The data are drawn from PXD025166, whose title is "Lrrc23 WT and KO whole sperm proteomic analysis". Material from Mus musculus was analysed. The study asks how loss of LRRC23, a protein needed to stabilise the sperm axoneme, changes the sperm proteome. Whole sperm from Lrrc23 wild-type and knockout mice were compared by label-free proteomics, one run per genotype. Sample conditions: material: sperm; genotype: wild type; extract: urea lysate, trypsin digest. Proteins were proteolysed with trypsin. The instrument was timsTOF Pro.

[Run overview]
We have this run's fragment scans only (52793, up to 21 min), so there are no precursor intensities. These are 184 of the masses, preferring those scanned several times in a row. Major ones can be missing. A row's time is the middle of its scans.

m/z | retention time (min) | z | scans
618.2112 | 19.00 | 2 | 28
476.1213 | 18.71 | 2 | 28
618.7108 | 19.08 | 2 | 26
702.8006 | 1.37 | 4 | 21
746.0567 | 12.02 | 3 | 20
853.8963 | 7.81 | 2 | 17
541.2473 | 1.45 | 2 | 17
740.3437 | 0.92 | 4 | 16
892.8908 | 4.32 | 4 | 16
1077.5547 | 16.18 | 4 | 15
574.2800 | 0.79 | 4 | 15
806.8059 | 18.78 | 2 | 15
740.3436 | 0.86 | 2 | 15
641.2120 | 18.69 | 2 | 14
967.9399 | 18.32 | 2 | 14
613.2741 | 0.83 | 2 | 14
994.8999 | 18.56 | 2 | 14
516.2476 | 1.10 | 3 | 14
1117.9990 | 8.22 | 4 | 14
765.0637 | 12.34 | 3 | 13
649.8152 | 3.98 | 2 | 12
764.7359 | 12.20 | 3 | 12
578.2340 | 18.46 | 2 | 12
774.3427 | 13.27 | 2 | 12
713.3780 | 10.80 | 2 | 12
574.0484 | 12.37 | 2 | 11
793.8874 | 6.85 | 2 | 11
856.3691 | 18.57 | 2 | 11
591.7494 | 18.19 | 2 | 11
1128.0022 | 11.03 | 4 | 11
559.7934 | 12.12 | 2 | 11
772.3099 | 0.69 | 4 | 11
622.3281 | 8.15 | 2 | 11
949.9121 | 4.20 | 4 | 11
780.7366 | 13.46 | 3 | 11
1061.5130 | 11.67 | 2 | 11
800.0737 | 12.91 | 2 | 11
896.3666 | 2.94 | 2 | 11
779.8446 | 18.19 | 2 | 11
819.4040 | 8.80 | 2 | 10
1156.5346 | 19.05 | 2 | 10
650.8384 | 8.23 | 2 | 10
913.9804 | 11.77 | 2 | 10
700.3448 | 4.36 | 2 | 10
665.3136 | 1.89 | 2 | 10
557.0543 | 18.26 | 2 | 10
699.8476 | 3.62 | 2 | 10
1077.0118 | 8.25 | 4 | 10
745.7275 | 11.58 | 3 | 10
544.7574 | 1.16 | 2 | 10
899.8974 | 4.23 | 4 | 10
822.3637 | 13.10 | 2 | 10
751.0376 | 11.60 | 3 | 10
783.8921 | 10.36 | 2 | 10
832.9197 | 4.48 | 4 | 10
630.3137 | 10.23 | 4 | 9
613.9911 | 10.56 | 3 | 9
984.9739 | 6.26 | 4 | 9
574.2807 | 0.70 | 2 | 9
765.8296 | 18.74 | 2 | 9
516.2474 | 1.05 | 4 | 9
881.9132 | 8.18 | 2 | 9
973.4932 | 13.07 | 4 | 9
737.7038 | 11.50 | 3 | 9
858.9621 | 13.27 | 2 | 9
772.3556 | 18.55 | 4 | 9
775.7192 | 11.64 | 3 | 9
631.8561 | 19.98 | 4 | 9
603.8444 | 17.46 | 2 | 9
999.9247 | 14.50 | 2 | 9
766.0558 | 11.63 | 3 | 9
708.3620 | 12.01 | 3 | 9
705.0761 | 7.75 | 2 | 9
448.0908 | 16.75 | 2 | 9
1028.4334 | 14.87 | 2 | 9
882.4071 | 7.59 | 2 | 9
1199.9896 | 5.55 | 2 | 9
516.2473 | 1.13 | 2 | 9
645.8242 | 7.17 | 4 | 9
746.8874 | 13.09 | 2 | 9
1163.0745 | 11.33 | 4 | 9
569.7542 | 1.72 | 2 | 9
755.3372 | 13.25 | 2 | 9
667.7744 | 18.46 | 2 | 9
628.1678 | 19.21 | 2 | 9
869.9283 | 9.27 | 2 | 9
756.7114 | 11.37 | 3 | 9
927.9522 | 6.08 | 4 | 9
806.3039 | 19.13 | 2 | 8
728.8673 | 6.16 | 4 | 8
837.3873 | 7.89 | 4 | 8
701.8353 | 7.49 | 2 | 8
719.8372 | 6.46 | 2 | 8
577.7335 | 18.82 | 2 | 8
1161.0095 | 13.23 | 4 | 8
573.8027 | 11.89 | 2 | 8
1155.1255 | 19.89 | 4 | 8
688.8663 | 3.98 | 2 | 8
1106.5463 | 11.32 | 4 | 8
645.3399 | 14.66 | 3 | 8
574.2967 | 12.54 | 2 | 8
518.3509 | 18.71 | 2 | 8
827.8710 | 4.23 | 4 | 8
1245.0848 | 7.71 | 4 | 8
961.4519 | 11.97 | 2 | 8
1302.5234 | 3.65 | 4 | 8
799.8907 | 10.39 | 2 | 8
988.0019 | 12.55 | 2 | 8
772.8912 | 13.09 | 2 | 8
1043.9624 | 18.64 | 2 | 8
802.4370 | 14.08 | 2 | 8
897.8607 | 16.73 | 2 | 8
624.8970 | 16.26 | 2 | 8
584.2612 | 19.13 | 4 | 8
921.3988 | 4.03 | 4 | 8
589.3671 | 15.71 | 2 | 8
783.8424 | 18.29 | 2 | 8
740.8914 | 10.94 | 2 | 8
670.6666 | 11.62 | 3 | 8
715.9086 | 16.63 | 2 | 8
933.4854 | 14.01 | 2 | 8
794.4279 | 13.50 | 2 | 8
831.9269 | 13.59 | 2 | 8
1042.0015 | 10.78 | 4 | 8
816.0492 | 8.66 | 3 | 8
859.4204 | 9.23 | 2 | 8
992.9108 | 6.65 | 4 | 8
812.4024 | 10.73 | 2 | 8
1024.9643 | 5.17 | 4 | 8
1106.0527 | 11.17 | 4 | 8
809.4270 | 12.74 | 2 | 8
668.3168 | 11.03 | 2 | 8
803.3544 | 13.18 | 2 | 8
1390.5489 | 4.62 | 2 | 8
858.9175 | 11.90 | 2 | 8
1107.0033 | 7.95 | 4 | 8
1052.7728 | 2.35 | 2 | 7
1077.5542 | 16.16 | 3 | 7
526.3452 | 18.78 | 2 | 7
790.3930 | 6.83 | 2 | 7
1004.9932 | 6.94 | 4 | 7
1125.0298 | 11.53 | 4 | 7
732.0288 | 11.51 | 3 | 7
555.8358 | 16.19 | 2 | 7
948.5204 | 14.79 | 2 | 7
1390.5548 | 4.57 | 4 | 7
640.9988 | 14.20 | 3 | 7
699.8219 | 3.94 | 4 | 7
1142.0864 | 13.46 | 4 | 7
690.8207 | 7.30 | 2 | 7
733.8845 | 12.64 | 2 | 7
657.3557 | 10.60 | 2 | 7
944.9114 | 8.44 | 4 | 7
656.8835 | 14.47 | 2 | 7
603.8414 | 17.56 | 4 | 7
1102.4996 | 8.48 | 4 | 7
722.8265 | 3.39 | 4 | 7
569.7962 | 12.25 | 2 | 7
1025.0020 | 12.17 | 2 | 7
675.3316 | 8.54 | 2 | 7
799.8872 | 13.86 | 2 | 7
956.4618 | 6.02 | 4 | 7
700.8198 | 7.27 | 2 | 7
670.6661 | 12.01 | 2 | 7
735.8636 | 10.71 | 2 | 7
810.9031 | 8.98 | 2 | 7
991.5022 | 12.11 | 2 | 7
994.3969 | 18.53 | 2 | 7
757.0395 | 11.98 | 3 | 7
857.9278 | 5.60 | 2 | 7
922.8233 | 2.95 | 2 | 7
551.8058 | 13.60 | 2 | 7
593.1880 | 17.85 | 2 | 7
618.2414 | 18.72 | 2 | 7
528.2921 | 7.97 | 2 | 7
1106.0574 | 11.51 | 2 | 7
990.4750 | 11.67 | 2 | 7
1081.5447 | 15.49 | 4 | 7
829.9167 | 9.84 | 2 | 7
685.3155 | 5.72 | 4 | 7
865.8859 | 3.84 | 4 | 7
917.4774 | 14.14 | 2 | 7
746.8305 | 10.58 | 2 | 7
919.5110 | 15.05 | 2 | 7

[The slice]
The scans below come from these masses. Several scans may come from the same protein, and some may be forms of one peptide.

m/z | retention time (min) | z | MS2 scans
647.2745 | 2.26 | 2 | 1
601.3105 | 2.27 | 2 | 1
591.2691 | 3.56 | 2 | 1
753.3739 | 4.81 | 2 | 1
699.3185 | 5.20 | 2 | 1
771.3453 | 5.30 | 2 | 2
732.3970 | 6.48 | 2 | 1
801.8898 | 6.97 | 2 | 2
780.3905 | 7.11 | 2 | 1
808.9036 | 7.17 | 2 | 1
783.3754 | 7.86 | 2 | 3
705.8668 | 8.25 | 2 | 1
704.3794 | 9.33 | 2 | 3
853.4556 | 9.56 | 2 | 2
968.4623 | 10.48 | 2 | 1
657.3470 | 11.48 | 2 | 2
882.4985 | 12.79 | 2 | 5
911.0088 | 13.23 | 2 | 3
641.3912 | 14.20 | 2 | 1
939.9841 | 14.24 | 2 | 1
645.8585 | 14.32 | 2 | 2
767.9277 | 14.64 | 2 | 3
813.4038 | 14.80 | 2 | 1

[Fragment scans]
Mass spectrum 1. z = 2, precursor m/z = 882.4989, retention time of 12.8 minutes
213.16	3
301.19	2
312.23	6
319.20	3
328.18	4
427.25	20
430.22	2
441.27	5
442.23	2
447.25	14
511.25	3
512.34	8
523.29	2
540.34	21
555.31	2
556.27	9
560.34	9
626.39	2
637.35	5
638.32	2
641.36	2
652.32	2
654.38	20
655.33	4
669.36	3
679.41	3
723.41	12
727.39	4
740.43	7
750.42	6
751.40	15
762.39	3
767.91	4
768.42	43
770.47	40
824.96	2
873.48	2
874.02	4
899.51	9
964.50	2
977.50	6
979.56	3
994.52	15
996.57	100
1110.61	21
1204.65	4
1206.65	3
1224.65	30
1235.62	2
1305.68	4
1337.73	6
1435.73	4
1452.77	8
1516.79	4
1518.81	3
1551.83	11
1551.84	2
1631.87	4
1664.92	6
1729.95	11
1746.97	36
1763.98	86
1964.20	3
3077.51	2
What it could be: {"VLVDINNPEPLIQTAK": "99%"}
From: T-complex protein 1 subunit epsilon (Cct5, P80316)
Peak assignments: 213.16 b(2), 301.19 y(3)-H2O, 312.23 b(3), 319.20 y(3), 328.18 int(LVD), 427.25 b(4), 430.22 y(4)-NH3, 441.27 int(LVDI), 442.23 int(VDIN), 447.25 y(4), 512.34 a(5), 540.34 b(5), 560.34 y(5), 626.39 a(6), 637.35 b(6)-NH3, 654.38 b(6), 740.43 a(7), 750.42 b(7)-H2O, 751.40 b(7)-NH3, 767.91 y(14)-NH3++, 768.42 b(7), 770.47 y(7), 873.48 prec-H2O++, 899.51 y(8), 977.50 b(9)-NH3, 994.52 b(9), 996.57 y(9), 1110.61 y(10), 1204.65 b(11), 1206.65 y(11)-H2O, 1224.65 y(11), 1337.73 y(12), 1435.73 y(13)-NH3, 1452.77 y(13), 1551.84 y(14), 1664.92 y(15), 1763.98 prec

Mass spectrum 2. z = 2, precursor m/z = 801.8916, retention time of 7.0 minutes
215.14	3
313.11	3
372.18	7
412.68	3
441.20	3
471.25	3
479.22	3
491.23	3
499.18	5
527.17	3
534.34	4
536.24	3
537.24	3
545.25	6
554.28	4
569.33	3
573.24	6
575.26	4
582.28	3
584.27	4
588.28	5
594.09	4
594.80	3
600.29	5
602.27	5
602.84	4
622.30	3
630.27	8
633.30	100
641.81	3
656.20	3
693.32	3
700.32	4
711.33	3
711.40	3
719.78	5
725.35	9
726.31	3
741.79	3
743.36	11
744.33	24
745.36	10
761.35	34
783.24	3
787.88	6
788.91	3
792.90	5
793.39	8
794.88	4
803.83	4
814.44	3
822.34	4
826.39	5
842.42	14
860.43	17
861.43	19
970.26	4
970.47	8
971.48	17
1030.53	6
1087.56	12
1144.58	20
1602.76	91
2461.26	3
What it could be: {"LEESGGGLVQPGGSM[+57.0215]K": "70%", "anything else": "30%"}
From: Igh protein (Igh, Q6PIP8), if the peptide is right
Peak assignments: 215.14 a(2), 372.18 b(3), 441.20 b(4)-H2O, 479.22 y(4), 545.25 a(6), 573.24 b(6), 602.27 a(7), 630.27 b(7), 633.30 y(6), 725.35 b(8)-H2O, 743.36 b(8), 744.33 y(7)-NH3, 745.36 y(15)++, 761.35 y(7), 792.90 prec-H2O++, 793.39 prec-NH3++, 842.42 b(9), 860.43 y(8), 861.43 y(8) isotope, 970.47 b(10), 1030.53 y(10), 1087.56 y(11), 1144.58 y(12), 1602.76 prec

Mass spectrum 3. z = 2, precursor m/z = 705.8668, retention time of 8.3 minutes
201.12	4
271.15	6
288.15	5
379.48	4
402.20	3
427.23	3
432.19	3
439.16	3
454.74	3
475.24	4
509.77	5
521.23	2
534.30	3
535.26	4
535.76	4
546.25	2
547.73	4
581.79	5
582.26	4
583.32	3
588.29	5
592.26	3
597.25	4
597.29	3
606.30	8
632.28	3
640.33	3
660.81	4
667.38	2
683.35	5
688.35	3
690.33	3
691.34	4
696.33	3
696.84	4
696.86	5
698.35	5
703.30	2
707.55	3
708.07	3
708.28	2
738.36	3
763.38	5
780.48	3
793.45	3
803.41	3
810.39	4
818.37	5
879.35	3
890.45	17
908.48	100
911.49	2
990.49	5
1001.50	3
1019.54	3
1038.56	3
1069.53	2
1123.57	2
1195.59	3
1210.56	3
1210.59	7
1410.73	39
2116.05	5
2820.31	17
What it could be: {"SLSSQPIDHEGIK": "50%", "anything else": "50%"}
From: Phosphofurin acidic cluster sorting protein 1 (Pacs1, Q8K212), if the peptide is right
Peak assignments: 201.12 b(2), 288.15 b(3), 439.16 int(DHEG), 454.74 y(8)++, 509.77 y(9)-H2O++, 583.32 y(5), 597.29 y(11)-NH3++, 696.86 prec-H2O++, 698.35 y(6), 810.39 b(8)-H2O, 908.48 y(8), 1123.57 y(10), 1210.59 y(11)

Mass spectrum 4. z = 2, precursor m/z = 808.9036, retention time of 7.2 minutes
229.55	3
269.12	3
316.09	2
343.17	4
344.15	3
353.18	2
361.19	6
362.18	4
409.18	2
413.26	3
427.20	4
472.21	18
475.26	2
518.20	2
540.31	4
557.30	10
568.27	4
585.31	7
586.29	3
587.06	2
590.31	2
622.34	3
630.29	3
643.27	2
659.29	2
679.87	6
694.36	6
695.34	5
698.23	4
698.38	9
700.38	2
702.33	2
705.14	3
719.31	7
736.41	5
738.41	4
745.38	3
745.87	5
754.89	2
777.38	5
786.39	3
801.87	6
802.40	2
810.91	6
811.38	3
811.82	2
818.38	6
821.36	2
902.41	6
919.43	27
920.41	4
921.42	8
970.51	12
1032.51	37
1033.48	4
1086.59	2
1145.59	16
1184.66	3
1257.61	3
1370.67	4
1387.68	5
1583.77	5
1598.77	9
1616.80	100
What it could be: {"[+57.0215]-ATGGQIITVEDHYR": "70%", "anything else": "30%"}
From: Transketolase-like protein 2 (Tktl2, Q9D4D4), if the peptide is right
Peak assignments: 269.12 b(3)-H2O, 344.15 b(4), 472.21 b(5), 557.30 a(6), 568.27 b(6)-NH3, 585.31 b(6), 694.36 y(12)++, 698.38 b(7), 719.31 y(5), 818.38 y(6), 902.41 y(7)-NH3, 919.43 y(7), 1032.51 y(8), 1145.59 y(9), 1370.67 y(12)-NH3, 1387.68 y(12), 1616.80 prec

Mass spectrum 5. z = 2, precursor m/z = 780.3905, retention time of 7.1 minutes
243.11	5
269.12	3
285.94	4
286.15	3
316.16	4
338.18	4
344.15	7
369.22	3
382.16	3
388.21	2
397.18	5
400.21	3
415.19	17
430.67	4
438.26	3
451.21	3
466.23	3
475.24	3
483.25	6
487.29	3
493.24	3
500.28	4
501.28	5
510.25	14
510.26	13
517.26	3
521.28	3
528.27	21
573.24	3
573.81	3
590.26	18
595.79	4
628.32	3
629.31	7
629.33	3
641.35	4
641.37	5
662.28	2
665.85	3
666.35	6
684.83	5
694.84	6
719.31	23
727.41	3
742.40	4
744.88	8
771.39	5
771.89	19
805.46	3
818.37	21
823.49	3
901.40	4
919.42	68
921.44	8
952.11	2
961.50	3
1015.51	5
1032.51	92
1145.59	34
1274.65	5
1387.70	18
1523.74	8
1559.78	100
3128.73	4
What it could be: {"ATGGQIITVEDHYR": "99%"}
From: Transketolase-like protein 2 (Tktl2, Q9D4D4)
Peak assignments: 243.11 int(GGQ), 269.12 b(4)-H2O, 338.18 y(2), 344.15 int(TGGQ), 397.18 b(5)-H2O, 415.19 b(5), 451.21 y(7)-H2O++, 475.24 y(3), 500.28 a(6), 510.26 b(6)-H2O, 528.27 b(6), 573.24 y(4)-NH3, 590.26 y(4), 628.32 y(10)-H2O++, 641.37 b(7), 665.85 y(11)++, 684.83 b(13)-NH3++, 719.31 y(5), 742.40 b(8), 744.88 y(13)++, 771.39 prec-H2O++, 771.89 prec-NH3++, 818.37 y(6), 901.40 y(7)-H2O, 919.42 y(7), 1032.51 y(8), 1145.59 y(9), 1387.70 y(12), 1559.78 prec

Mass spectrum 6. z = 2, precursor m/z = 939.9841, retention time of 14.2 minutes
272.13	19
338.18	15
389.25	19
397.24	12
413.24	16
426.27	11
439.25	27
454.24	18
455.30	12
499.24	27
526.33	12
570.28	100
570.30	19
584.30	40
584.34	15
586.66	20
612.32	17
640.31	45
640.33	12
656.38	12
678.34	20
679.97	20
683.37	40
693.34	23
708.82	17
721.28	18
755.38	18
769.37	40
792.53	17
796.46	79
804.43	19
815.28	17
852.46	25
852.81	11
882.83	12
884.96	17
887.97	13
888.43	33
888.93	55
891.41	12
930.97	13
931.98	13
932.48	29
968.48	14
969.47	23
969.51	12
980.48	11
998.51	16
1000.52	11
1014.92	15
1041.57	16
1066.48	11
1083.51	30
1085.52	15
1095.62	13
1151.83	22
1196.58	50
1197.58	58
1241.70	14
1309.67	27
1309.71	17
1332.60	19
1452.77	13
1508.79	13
What it could be: {"AEAVGAALLDSLQSSQYR": "99%"}
From: Sphingomyelin phosphodiesterase 5 (Smpd5, D6MZJ6)
Peak assignments: 272.13 b(3), 338.18 y(2), 413.24 int(ALLD), 570.28 b(7), 640.31 y(5), 683.37 b(8), 796.46 b(9), 804.43 y(15)++, 930.97 prec-H2O++, 968.48 y(8), 998.51 b(11), 1066.48 y(9)-NH3, 1083.51 y(9), 1196.58 y(10), 1309.67 y(11), 1508.79 y(14)

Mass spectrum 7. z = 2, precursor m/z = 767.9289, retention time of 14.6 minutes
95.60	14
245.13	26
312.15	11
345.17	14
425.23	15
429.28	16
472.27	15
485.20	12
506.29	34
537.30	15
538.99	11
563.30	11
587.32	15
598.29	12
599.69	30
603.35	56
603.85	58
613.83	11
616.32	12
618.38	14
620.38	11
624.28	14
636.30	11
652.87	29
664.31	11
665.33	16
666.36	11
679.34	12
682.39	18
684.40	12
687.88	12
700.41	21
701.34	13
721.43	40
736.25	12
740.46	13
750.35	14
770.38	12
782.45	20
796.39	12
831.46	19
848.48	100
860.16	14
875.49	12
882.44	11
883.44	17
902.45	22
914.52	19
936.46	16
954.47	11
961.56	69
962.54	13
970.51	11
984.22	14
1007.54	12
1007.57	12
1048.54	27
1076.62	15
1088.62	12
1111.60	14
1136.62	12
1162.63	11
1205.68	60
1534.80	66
What it could be: {"ETVPFIQTIYPVK": "90%"}
From: Dynein axonemal heavy chain 3 (Dnah3, Q8BW94)
Peak assignments: 312.15 b(3)-H2O, 506.29 y(4), 587.32 int(PFIQT), 603.35 y(10)++, 603.85 y(10)++ isotope, 652.87 y(11)++, 831.46 y(7)-NH3, 848.48 y(7), 961.56 y(8), 1205.68 y(10)

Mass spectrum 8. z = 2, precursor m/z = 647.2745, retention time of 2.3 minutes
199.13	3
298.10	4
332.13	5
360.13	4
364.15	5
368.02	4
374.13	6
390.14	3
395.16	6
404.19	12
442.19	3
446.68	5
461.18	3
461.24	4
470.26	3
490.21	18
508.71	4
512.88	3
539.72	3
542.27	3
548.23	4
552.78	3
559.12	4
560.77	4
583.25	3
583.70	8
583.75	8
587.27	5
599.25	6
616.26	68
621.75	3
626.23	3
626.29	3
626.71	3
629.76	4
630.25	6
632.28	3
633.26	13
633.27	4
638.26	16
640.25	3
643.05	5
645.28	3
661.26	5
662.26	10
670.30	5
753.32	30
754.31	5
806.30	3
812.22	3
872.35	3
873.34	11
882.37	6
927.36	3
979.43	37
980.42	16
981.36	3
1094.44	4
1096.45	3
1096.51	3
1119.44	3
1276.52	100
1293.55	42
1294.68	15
What it could be: {"QADPEHPDNDR": "99%"}
From: Transketolase-like protein 2 (Tktl2, Q9D4D4)
Peak assignments: 298.10 b(3)-NH3, 395.16 b(4)-NH3, 404.19 y(3), 490.21 y(8)++, 583.25 y(10)++, 599.25 y(5)-NH3, 616.26 y(5), 638.26 prec-H2O++, 661.26 b(6)-NH3, 753.32 y(6), 872.35 b(8)-H2O, 873.34 b(8)-NH3, 882.37 y(7), 979.43 y(8), 1094.44 y(9), 1119.44 b(10), 1293.55 prec

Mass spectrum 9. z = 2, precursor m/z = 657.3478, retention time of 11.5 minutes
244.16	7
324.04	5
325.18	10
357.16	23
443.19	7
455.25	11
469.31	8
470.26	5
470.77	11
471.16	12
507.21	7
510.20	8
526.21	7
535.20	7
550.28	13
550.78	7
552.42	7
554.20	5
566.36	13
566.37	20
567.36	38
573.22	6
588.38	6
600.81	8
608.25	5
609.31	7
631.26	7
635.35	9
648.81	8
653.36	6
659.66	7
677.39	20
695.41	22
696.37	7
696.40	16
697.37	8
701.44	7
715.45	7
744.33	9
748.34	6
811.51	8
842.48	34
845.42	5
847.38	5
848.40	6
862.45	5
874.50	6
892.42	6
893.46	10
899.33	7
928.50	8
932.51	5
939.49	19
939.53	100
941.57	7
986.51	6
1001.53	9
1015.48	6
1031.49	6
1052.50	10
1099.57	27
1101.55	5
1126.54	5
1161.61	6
What it could be: {"LTC[+57.0215]PFEPPKPK": "99%"}
From: T-complex protein 1 subunit epsilon (Cct5, P80316)
Peak assignments: 244.16 y(2), 357.16 b(3)-H2O, 469.31 y(4), 470.26 y(8)++, 550.28 y(9)++, 566.37 y(5), 600.81 y(10)++, 677.39 y(6)-H2O, 695.41 y(6), 696.37 int(PFEPPK), 748.34 b(6), 842.48 y(7), 939.53 y(8), 1099.57 y(9)

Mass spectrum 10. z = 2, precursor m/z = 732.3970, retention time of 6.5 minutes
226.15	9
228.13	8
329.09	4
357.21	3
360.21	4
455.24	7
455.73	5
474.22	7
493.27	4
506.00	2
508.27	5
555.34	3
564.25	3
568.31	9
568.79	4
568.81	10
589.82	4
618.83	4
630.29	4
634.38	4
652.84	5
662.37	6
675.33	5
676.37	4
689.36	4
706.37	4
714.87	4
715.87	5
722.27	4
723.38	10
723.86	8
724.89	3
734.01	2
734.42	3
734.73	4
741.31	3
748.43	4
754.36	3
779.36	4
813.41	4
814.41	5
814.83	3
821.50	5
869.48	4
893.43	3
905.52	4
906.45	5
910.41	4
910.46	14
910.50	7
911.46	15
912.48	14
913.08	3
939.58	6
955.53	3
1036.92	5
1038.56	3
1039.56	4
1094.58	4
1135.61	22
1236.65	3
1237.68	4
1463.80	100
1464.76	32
What it could be: {"NLTPKPPIEDSPR": "99%"}
From: Transketolase-like protein 2 (Tktl2, Q9D4D4)
Peak assignments: 228.13 b(2), 455.73 y(8)++, 474.22 y(4), 568.31 y(10)++, 568.81 y(10)++ isotope, 618.83 y(11)++, 723.38 prec-H2O++, 748.43 b(7), 813.41 y(7), 893.43 y(8)-NH3, 910.46 y(8), 911.46 y(8) isotope, 1038.56 y(9), 1039.56 y(9) isotope, 1135.61 y(10), 1236.65 y(11)

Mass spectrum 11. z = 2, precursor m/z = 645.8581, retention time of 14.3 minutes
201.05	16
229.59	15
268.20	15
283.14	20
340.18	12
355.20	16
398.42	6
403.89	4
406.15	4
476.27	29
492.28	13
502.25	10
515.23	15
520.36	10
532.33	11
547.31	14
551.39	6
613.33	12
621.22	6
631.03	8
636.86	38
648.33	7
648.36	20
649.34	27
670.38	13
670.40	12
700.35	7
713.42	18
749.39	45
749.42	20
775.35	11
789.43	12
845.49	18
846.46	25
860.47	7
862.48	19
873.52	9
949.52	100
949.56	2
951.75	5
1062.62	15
What it could be: {"DLISLTTATLDK": "99%"}
From: Androglobin (Adgb, G3UZ78)
Peak assignments: 476.27 y(4), 547.31 y(5), 636.86 prec-H2O++, 648.36 y(6), 749.39 y(7), 862.48 y(8), 949.52 y(9), 1062.62 y(10)

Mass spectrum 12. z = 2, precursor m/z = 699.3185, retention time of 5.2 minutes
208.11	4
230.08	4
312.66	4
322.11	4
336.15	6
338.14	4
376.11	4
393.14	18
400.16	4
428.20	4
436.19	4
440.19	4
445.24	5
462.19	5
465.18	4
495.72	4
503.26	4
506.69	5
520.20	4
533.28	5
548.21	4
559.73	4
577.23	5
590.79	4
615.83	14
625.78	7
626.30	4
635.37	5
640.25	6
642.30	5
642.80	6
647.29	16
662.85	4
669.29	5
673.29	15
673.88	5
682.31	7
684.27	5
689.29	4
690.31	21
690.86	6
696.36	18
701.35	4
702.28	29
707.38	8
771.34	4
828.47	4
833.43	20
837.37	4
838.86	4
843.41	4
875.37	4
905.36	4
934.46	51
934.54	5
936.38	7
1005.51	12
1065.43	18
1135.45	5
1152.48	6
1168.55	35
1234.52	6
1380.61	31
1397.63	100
What it could be: {"DNYATHYAESVK": "98%"}
From: Igh protein (Igh, Q6PIP8)
Peak assignments: 230.08 b(2), 336.15 int(YAT), 376.11 b(3)-NH3, 393.14 b(3), 503.26 y(9)++, 548.21 b(5)-NH3, 684.27 b(6)-H2O, 690.31 prec-H2O++, 696.36 y(6), 702.28 b(6), 833.43 y(7), 934.46 y(8), 936.38 b(8), 1005.51 y(9), 1065.43 b(9), 1135.45 b(10)-NH3, 1168.55 y(10), 1234.52 b(11)-NH3, 1397.63 prec

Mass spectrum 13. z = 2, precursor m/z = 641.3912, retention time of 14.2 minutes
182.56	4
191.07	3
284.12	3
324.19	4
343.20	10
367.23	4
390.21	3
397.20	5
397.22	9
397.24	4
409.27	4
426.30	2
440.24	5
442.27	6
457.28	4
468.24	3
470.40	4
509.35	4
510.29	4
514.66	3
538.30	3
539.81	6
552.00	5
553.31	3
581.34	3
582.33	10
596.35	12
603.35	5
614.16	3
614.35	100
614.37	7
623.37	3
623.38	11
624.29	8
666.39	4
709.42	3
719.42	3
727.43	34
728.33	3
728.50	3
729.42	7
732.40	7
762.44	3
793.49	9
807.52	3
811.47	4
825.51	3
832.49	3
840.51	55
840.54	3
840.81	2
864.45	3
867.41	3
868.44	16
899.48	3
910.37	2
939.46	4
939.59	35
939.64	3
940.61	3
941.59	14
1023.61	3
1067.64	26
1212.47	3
What it could be: {"TLQVLLPDLAAK": "90%"}
From: Serine/threonine-protein kinase ATR (Atr, Q9JKK8)
Peak assignments: 343.20 b(3), 468.24 int(PDLAA), 614.35 y(6), 709.42 y(7)-H2O, 727.43 y(7), 840.51 y(8), 939.59 y(9), 1067.64 y(10)

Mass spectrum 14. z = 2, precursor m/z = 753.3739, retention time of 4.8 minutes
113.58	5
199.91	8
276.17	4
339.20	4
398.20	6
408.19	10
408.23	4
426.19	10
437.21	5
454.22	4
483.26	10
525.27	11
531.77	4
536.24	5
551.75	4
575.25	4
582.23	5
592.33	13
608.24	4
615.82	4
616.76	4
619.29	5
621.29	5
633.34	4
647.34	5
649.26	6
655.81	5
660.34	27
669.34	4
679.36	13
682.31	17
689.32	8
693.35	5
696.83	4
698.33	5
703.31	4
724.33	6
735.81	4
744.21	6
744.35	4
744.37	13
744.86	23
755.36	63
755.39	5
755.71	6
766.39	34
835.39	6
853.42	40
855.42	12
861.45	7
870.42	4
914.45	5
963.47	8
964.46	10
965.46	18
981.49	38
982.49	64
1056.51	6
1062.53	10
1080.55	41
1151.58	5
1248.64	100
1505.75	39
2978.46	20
What it could be: {"ADAPAVQSSSGLSSTK": "99%"}
From: Spermatogenesis-associated protein 21 (Spata21, Q8BHW6)
Peak assignments: 339.20 int(APAV), 398.20 a(5), 408.19 b(5)-H2O, 426.19 b(5), 483.26 int(PAVQS), 525.27 b(6), 531.77 y(11)-H2O++, 592.33 y(6), 615.82 y(13)-H2O++, 660.34 y(14)++, 679.36 y(7), 744.37 prec-H2O++, 744.86 prec-NH3++, 766.39 y(8), 853.42 y(9), 963.47 y(10)-H2O, 964.46 y(10)-NH3, 981.49 y(10), 1062.53 y(11)-H2O, 1080.55 y(11), 1151.58 y(12), 1248.64 y(13)

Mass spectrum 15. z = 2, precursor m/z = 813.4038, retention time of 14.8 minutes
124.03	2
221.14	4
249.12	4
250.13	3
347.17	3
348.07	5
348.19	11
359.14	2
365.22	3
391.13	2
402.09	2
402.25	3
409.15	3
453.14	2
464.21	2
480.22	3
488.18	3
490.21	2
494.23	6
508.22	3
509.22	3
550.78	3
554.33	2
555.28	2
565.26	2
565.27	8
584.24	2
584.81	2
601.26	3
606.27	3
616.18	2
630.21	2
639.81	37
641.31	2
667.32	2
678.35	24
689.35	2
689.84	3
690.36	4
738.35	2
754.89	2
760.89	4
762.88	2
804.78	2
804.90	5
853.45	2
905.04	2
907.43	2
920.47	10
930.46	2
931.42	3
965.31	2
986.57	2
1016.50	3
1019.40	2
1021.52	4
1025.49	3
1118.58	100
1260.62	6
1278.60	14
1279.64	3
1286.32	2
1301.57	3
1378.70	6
What it could be: {"TFVC[+57.0215]PTEIIAFGDR": "99%"}
From: Peroxiredoxin-4 (Prdx4, O08807)
Peak assignments: 249.12 b(2), 347.17 y(3), 348.19 b(3), 359.14 int(C[+57.0215]PT), 488.18 int(C[+57.0215]PTE), 490.21 b(4)-H2O, 494.23 y(4), 508.22 b(4), 550.78 y(10)-H2O++, 565.27 y(5), 639.81 y(11)++, 678.35 y(6), 689.35 y(12)++, 762.88 y(13)++, 804.90 prec-NH3++, 920.47 y(8), 1021.52 y(9), 1118.58 y(10), 1260.62 y(11)-H2O, 1278.60 y(11), 1279.64 b(11)

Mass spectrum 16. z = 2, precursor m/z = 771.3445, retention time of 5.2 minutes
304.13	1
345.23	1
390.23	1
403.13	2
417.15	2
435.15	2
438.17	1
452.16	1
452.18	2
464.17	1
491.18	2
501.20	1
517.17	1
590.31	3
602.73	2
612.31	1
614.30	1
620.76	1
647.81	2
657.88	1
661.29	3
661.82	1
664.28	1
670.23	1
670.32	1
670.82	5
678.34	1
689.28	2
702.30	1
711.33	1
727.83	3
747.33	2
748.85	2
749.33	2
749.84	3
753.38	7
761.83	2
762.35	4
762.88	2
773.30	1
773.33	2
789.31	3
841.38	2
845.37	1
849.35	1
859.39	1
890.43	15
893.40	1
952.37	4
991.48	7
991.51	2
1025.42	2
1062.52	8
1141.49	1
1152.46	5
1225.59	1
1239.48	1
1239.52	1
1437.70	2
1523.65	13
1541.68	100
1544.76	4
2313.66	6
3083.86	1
What it could be: not identified

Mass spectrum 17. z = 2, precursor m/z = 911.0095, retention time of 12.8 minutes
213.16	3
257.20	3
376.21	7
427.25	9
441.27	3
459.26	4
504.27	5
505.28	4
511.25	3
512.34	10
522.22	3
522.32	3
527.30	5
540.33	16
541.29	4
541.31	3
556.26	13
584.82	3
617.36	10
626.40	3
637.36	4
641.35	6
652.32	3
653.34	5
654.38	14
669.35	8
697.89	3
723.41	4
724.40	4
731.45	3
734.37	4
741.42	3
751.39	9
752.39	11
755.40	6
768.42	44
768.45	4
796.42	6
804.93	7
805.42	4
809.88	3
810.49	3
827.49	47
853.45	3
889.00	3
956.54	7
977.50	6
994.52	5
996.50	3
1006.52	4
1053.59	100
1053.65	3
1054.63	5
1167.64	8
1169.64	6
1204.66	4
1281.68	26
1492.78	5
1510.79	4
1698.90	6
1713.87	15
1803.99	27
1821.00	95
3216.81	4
What it could be: no reliable match

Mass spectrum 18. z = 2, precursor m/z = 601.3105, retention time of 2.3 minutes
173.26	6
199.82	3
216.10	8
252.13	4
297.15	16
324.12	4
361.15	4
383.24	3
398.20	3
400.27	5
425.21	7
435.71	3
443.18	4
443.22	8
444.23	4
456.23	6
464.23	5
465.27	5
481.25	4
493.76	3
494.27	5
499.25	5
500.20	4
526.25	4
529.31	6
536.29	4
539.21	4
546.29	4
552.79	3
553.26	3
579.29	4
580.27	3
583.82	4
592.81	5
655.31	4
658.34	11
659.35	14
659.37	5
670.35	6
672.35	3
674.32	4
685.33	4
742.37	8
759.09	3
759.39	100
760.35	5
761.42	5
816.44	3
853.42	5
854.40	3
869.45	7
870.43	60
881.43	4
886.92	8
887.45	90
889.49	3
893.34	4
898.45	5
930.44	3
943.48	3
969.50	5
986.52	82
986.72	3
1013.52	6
What it could be: {"[+57.0215]-GTVQTEEKPR": "50%", "anything else": "50%"}
From: Microtubule-associated protein 4 (Map4, P27546), if the peptide is right
Peak assignments: 216.10 b(2), 297.15 b(3)-H2O, 383.24 y(3)-NH3, 400.27 y(3), 425.21 b(4)-H2O, 435.71 y(7)-NH3++, 443.22 b(4), 444.23 y(7)++, 493.76 y(8)++, 529.31 y(4), 655.31 b(6)-H2O, 658.34 y(5), 742.37 y(6)-NH3, 759.39 y(6), 869.45 y(7)-H2O, 870.43 y(7)-NH3, 887.45 y(7), 930.44 b(8), 969.50 y(8)-NH3, 986.52 y(8)

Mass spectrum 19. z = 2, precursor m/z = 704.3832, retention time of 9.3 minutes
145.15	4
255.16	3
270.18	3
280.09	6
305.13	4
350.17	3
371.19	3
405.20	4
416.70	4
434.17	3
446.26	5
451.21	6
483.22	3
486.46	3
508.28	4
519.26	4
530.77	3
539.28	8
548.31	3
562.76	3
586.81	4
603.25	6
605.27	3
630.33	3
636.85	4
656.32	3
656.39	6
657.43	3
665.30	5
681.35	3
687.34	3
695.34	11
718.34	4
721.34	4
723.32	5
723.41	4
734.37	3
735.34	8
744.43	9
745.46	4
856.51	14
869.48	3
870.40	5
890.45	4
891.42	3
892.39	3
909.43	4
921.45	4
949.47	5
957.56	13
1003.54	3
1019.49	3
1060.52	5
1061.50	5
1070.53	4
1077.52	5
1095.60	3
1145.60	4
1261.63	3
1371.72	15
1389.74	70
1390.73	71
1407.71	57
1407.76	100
What it could be: {"QGQHTISPLDLAK": "55%", "anything else": "45%"}
From: Poly(rC)-binding protein 1 (Pcbp1, P60335), if the peptide is right
Peak assignments: 416.70 b(8)-NH3++, 446.26 y(4), 451.21 b(4), 530.77 b(10)-NH3++, 539.28 b(10)++, 586.81 b(11)-H2O++, 656.39 y(6), 734.37 b(7)-H2O, 735.34 b(7)-NH3, 856.51 y(8), 957.56 y(9), 1060.52 b(10)-NH3, 1077.52 b(10), 1261.63 b(12), 1407.76 prec

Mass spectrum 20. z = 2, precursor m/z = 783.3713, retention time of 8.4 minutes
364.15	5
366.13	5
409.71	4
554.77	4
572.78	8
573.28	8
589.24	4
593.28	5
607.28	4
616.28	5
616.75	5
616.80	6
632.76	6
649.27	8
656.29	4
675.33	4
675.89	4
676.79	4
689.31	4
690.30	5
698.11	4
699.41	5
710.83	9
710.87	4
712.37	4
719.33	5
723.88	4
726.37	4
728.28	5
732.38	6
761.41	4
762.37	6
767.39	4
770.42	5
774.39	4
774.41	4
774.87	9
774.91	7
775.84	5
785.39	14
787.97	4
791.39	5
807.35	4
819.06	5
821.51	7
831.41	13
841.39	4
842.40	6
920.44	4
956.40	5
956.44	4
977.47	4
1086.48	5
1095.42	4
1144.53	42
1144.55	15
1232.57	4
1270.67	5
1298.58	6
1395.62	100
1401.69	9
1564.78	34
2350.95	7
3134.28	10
What it could be: {"GIPNVEDAENWHGK": "25%", "anything else": "75%"}
From: Transketolase-like protein 2 (Tktl2, Q9D4D4), if the peptide is right
Peak assignments: 593.28 b(6)-NH3, 689.31 y(12)-H2O++, 774.87 prec-NH3++, 841.39 y(7), 956.40 y(8), 1298.58 y(11), 1395.62 y(12)

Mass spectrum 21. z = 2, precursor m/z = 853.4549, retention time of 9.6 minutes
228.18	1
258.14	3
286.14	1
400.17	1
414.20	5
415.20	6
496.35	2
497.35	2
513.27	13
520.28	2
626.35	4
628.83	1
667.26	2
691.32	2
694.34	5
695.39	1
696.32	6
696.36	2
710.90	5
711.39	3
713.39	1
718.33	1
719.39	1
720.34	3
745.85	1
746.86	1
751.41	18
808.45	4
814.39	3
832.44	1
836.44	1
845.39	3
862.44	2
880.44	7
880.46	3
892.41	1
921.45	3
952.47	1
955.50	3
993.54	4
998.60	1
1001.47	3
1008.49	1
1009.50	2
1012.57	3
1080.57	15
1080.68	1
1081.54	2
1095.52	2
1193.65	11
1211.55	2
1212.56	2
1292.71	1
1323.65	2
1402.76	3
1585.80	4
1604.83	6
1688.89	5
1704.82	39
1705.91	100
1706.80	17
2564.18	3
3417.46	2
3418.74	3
What it could be: {"VGLLIDSSQVSSGSQTK": "90%"}
From: von Willebrand factor A domain-containing protein 3A (Vwa3a, Q3UVV9)
Peak assignments: 496.35 b(5), 520.28 y(5), 694.34 y(7), 921.45 y(9), 1008.49 y(10), 1009.50 y(10) isotope, 1012.57 b(10), 1095.52 y(11), 1323.65 y(13), 1705.91 prec

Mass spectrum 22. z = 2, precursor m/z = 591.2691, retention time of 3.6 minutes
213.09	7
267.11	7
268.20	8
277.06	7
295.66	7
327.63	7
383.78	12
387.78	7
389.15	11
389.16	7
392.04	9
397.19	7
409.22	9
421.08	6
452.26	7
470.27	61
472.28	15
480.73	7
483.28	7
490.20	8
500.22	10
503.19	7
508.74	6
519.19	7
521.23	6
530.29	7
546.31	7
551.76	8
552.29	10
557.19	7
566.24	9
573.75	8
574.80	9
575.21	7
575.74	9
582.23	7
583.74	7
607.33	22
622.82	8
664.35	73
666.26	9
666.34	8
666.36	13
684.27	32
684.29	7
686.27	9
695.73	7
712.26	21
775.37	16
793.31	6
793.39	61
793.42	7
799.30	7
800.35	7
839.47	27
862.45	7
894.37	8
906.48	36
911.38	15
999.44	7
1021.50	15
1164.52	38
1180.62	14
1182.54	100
What it could be: {"C[+57.0215]DLEGHPTPR": "99%"}
From: Transketolase-like protein 2 (Tktl2, Q9D4D4)
Peak assignments: 389.15 b(3), 397.19 y(7)++, 452.26 y(4)-H2O, 470.27 y(4), 575.21 b(5), 607.33 y(5), 664.35 y(6), 684.27 a(6), 712.26 b(6), 775.37 y(7)-H2O, 793.39 y(7), 906.48 y(8), 1021.50 y(9)

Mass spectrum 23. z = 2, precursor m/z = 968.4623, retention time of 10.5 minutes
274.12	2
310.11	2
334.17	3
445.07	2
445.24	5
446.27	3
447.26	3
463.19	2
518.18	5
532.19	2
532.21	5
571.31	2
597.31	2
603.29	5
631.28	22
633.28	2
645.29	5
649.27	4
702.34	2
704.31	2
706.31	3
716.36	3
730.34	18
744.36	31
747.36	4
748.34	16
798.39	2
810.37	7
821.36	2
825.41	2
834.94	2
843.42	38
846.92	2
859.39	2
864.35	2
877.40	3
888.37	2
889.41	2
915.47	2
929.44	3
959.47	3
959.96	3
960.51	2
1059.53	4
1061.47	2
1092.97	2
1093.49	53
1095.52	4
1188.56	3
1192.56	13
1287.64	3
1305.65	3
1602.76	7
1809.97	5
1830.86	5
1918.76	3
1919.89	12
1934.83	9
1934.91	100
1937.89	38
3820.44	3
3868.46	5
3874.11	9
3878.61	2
What it could be: {"IC[+57.0215]EEVIVPENTNSEFR": "90%"}
From: Dynein axonemal heavy chain 3 (Dnah3, Q8BW94)
Peak assignments: 274.12 b(2), 532.21 b(4), 631.28 b(5), 716.36 a(6), 744.36 b(6), 825.41 b(7)-H2O, 843.42 b(7), 959.96 prec-NH3++, 1093.49 y(9), 1192.56 y(10), 1287.64 y(11)-H2O, 1305.65 y(11)

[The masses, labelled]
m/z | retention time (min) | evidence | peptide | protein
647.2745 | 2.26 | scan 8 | QADPEHPDNDR | Tktl2
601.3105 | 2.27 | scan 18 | [+57.0215]-GTVQTEEKPR (only a guess) | Map4, if the peptide is right
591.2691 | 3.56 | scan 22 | C[+57.0215]DLEGHPTPR | Tktl2
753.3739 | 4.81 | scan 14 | ADAPAVQSSSGLSSTK | Spata21
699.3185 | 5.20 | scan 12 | DNYATHYAESVK | Igh
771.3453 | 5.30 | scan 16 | unlabelled | -
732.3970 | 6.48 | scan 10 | NLTPKPPIEDSPR | Tktl2
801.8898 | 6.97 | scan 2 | LEESGGGLVQPGGSM[+57.0215]K (uncertain) | Igh, if the peptide is right
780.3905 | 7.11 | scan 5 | ATGGQIITVEDHYR | Tktl2
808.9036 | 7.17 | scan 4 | [+57.0215]-ATGGQIITVEDHYR (uncertain) | Tktl2, if the peptide is right
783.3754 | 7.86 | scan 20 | GIPNVEDAENWHGK (only a guess) | Tktl2, if the peptide is right
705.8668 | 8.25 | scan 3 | SLSSQPIDHEGIK (uncertain) | Pacs1, if the peptide is right
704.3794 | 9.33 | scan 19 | QGQHTISPLDLAK (uncertain) | Pcbp1, if the peptide is right
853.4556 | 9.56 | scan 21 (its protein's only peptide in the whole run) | VGLLIDSSQVSSGSQTK | Vwa3a (rests on one peptide)
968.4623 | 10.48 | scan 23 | IC[+57.0215]EEVIVPENTNSEFR | Dnah3
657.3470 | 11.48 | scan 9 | LTC[+57.0215]PFEPPKPK | Cct5
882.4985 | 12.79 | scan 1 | VLVDINNPEPLIQTAK | Cct5
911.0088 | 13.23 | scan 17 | unlabelled | -
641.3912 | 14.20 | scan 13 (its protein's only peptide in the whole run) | TLQVLLPDLAAK | Atr (rests on one peptide)
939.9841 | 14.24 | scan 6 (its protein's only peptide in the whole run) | AEAVGAALLDSLQSSQYR | Smpd5 (rests on one peptide)
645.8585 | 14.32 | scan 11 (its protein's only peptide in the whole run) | DLISLTTATLDK | Adgb (rests on one peptide)
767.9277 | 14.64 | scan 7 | ETVPFIQTIYPVK | Dnah3
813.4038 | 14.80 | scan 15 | TFVC[+57.0215]PTEIIAFGDR | Prdx4

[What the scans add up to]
- Scans 1 and 9: 2 peptides of T-complex protein 1 subunit epsilon (Cct5, P80316). These scans cover residues 155-170 and 251-261 of its 541 residues.
- Scans 5, 8, 10 and 22: 4 peptides of Transketolase-like protein 2 (Tktl2, Q9D4D4). These scans cover residues 62-72, 107-116, 288-300 and 556-569 of its 627 residues. Scans 4 and 20 may belong here too.
- Scans 7 and 23: 2 peptides of Dynein axonemal heavy chain 3 (Dnah3, Q8BW94). These scans cover residues 1193-1205 and 3561-3576 of its 4083 residues.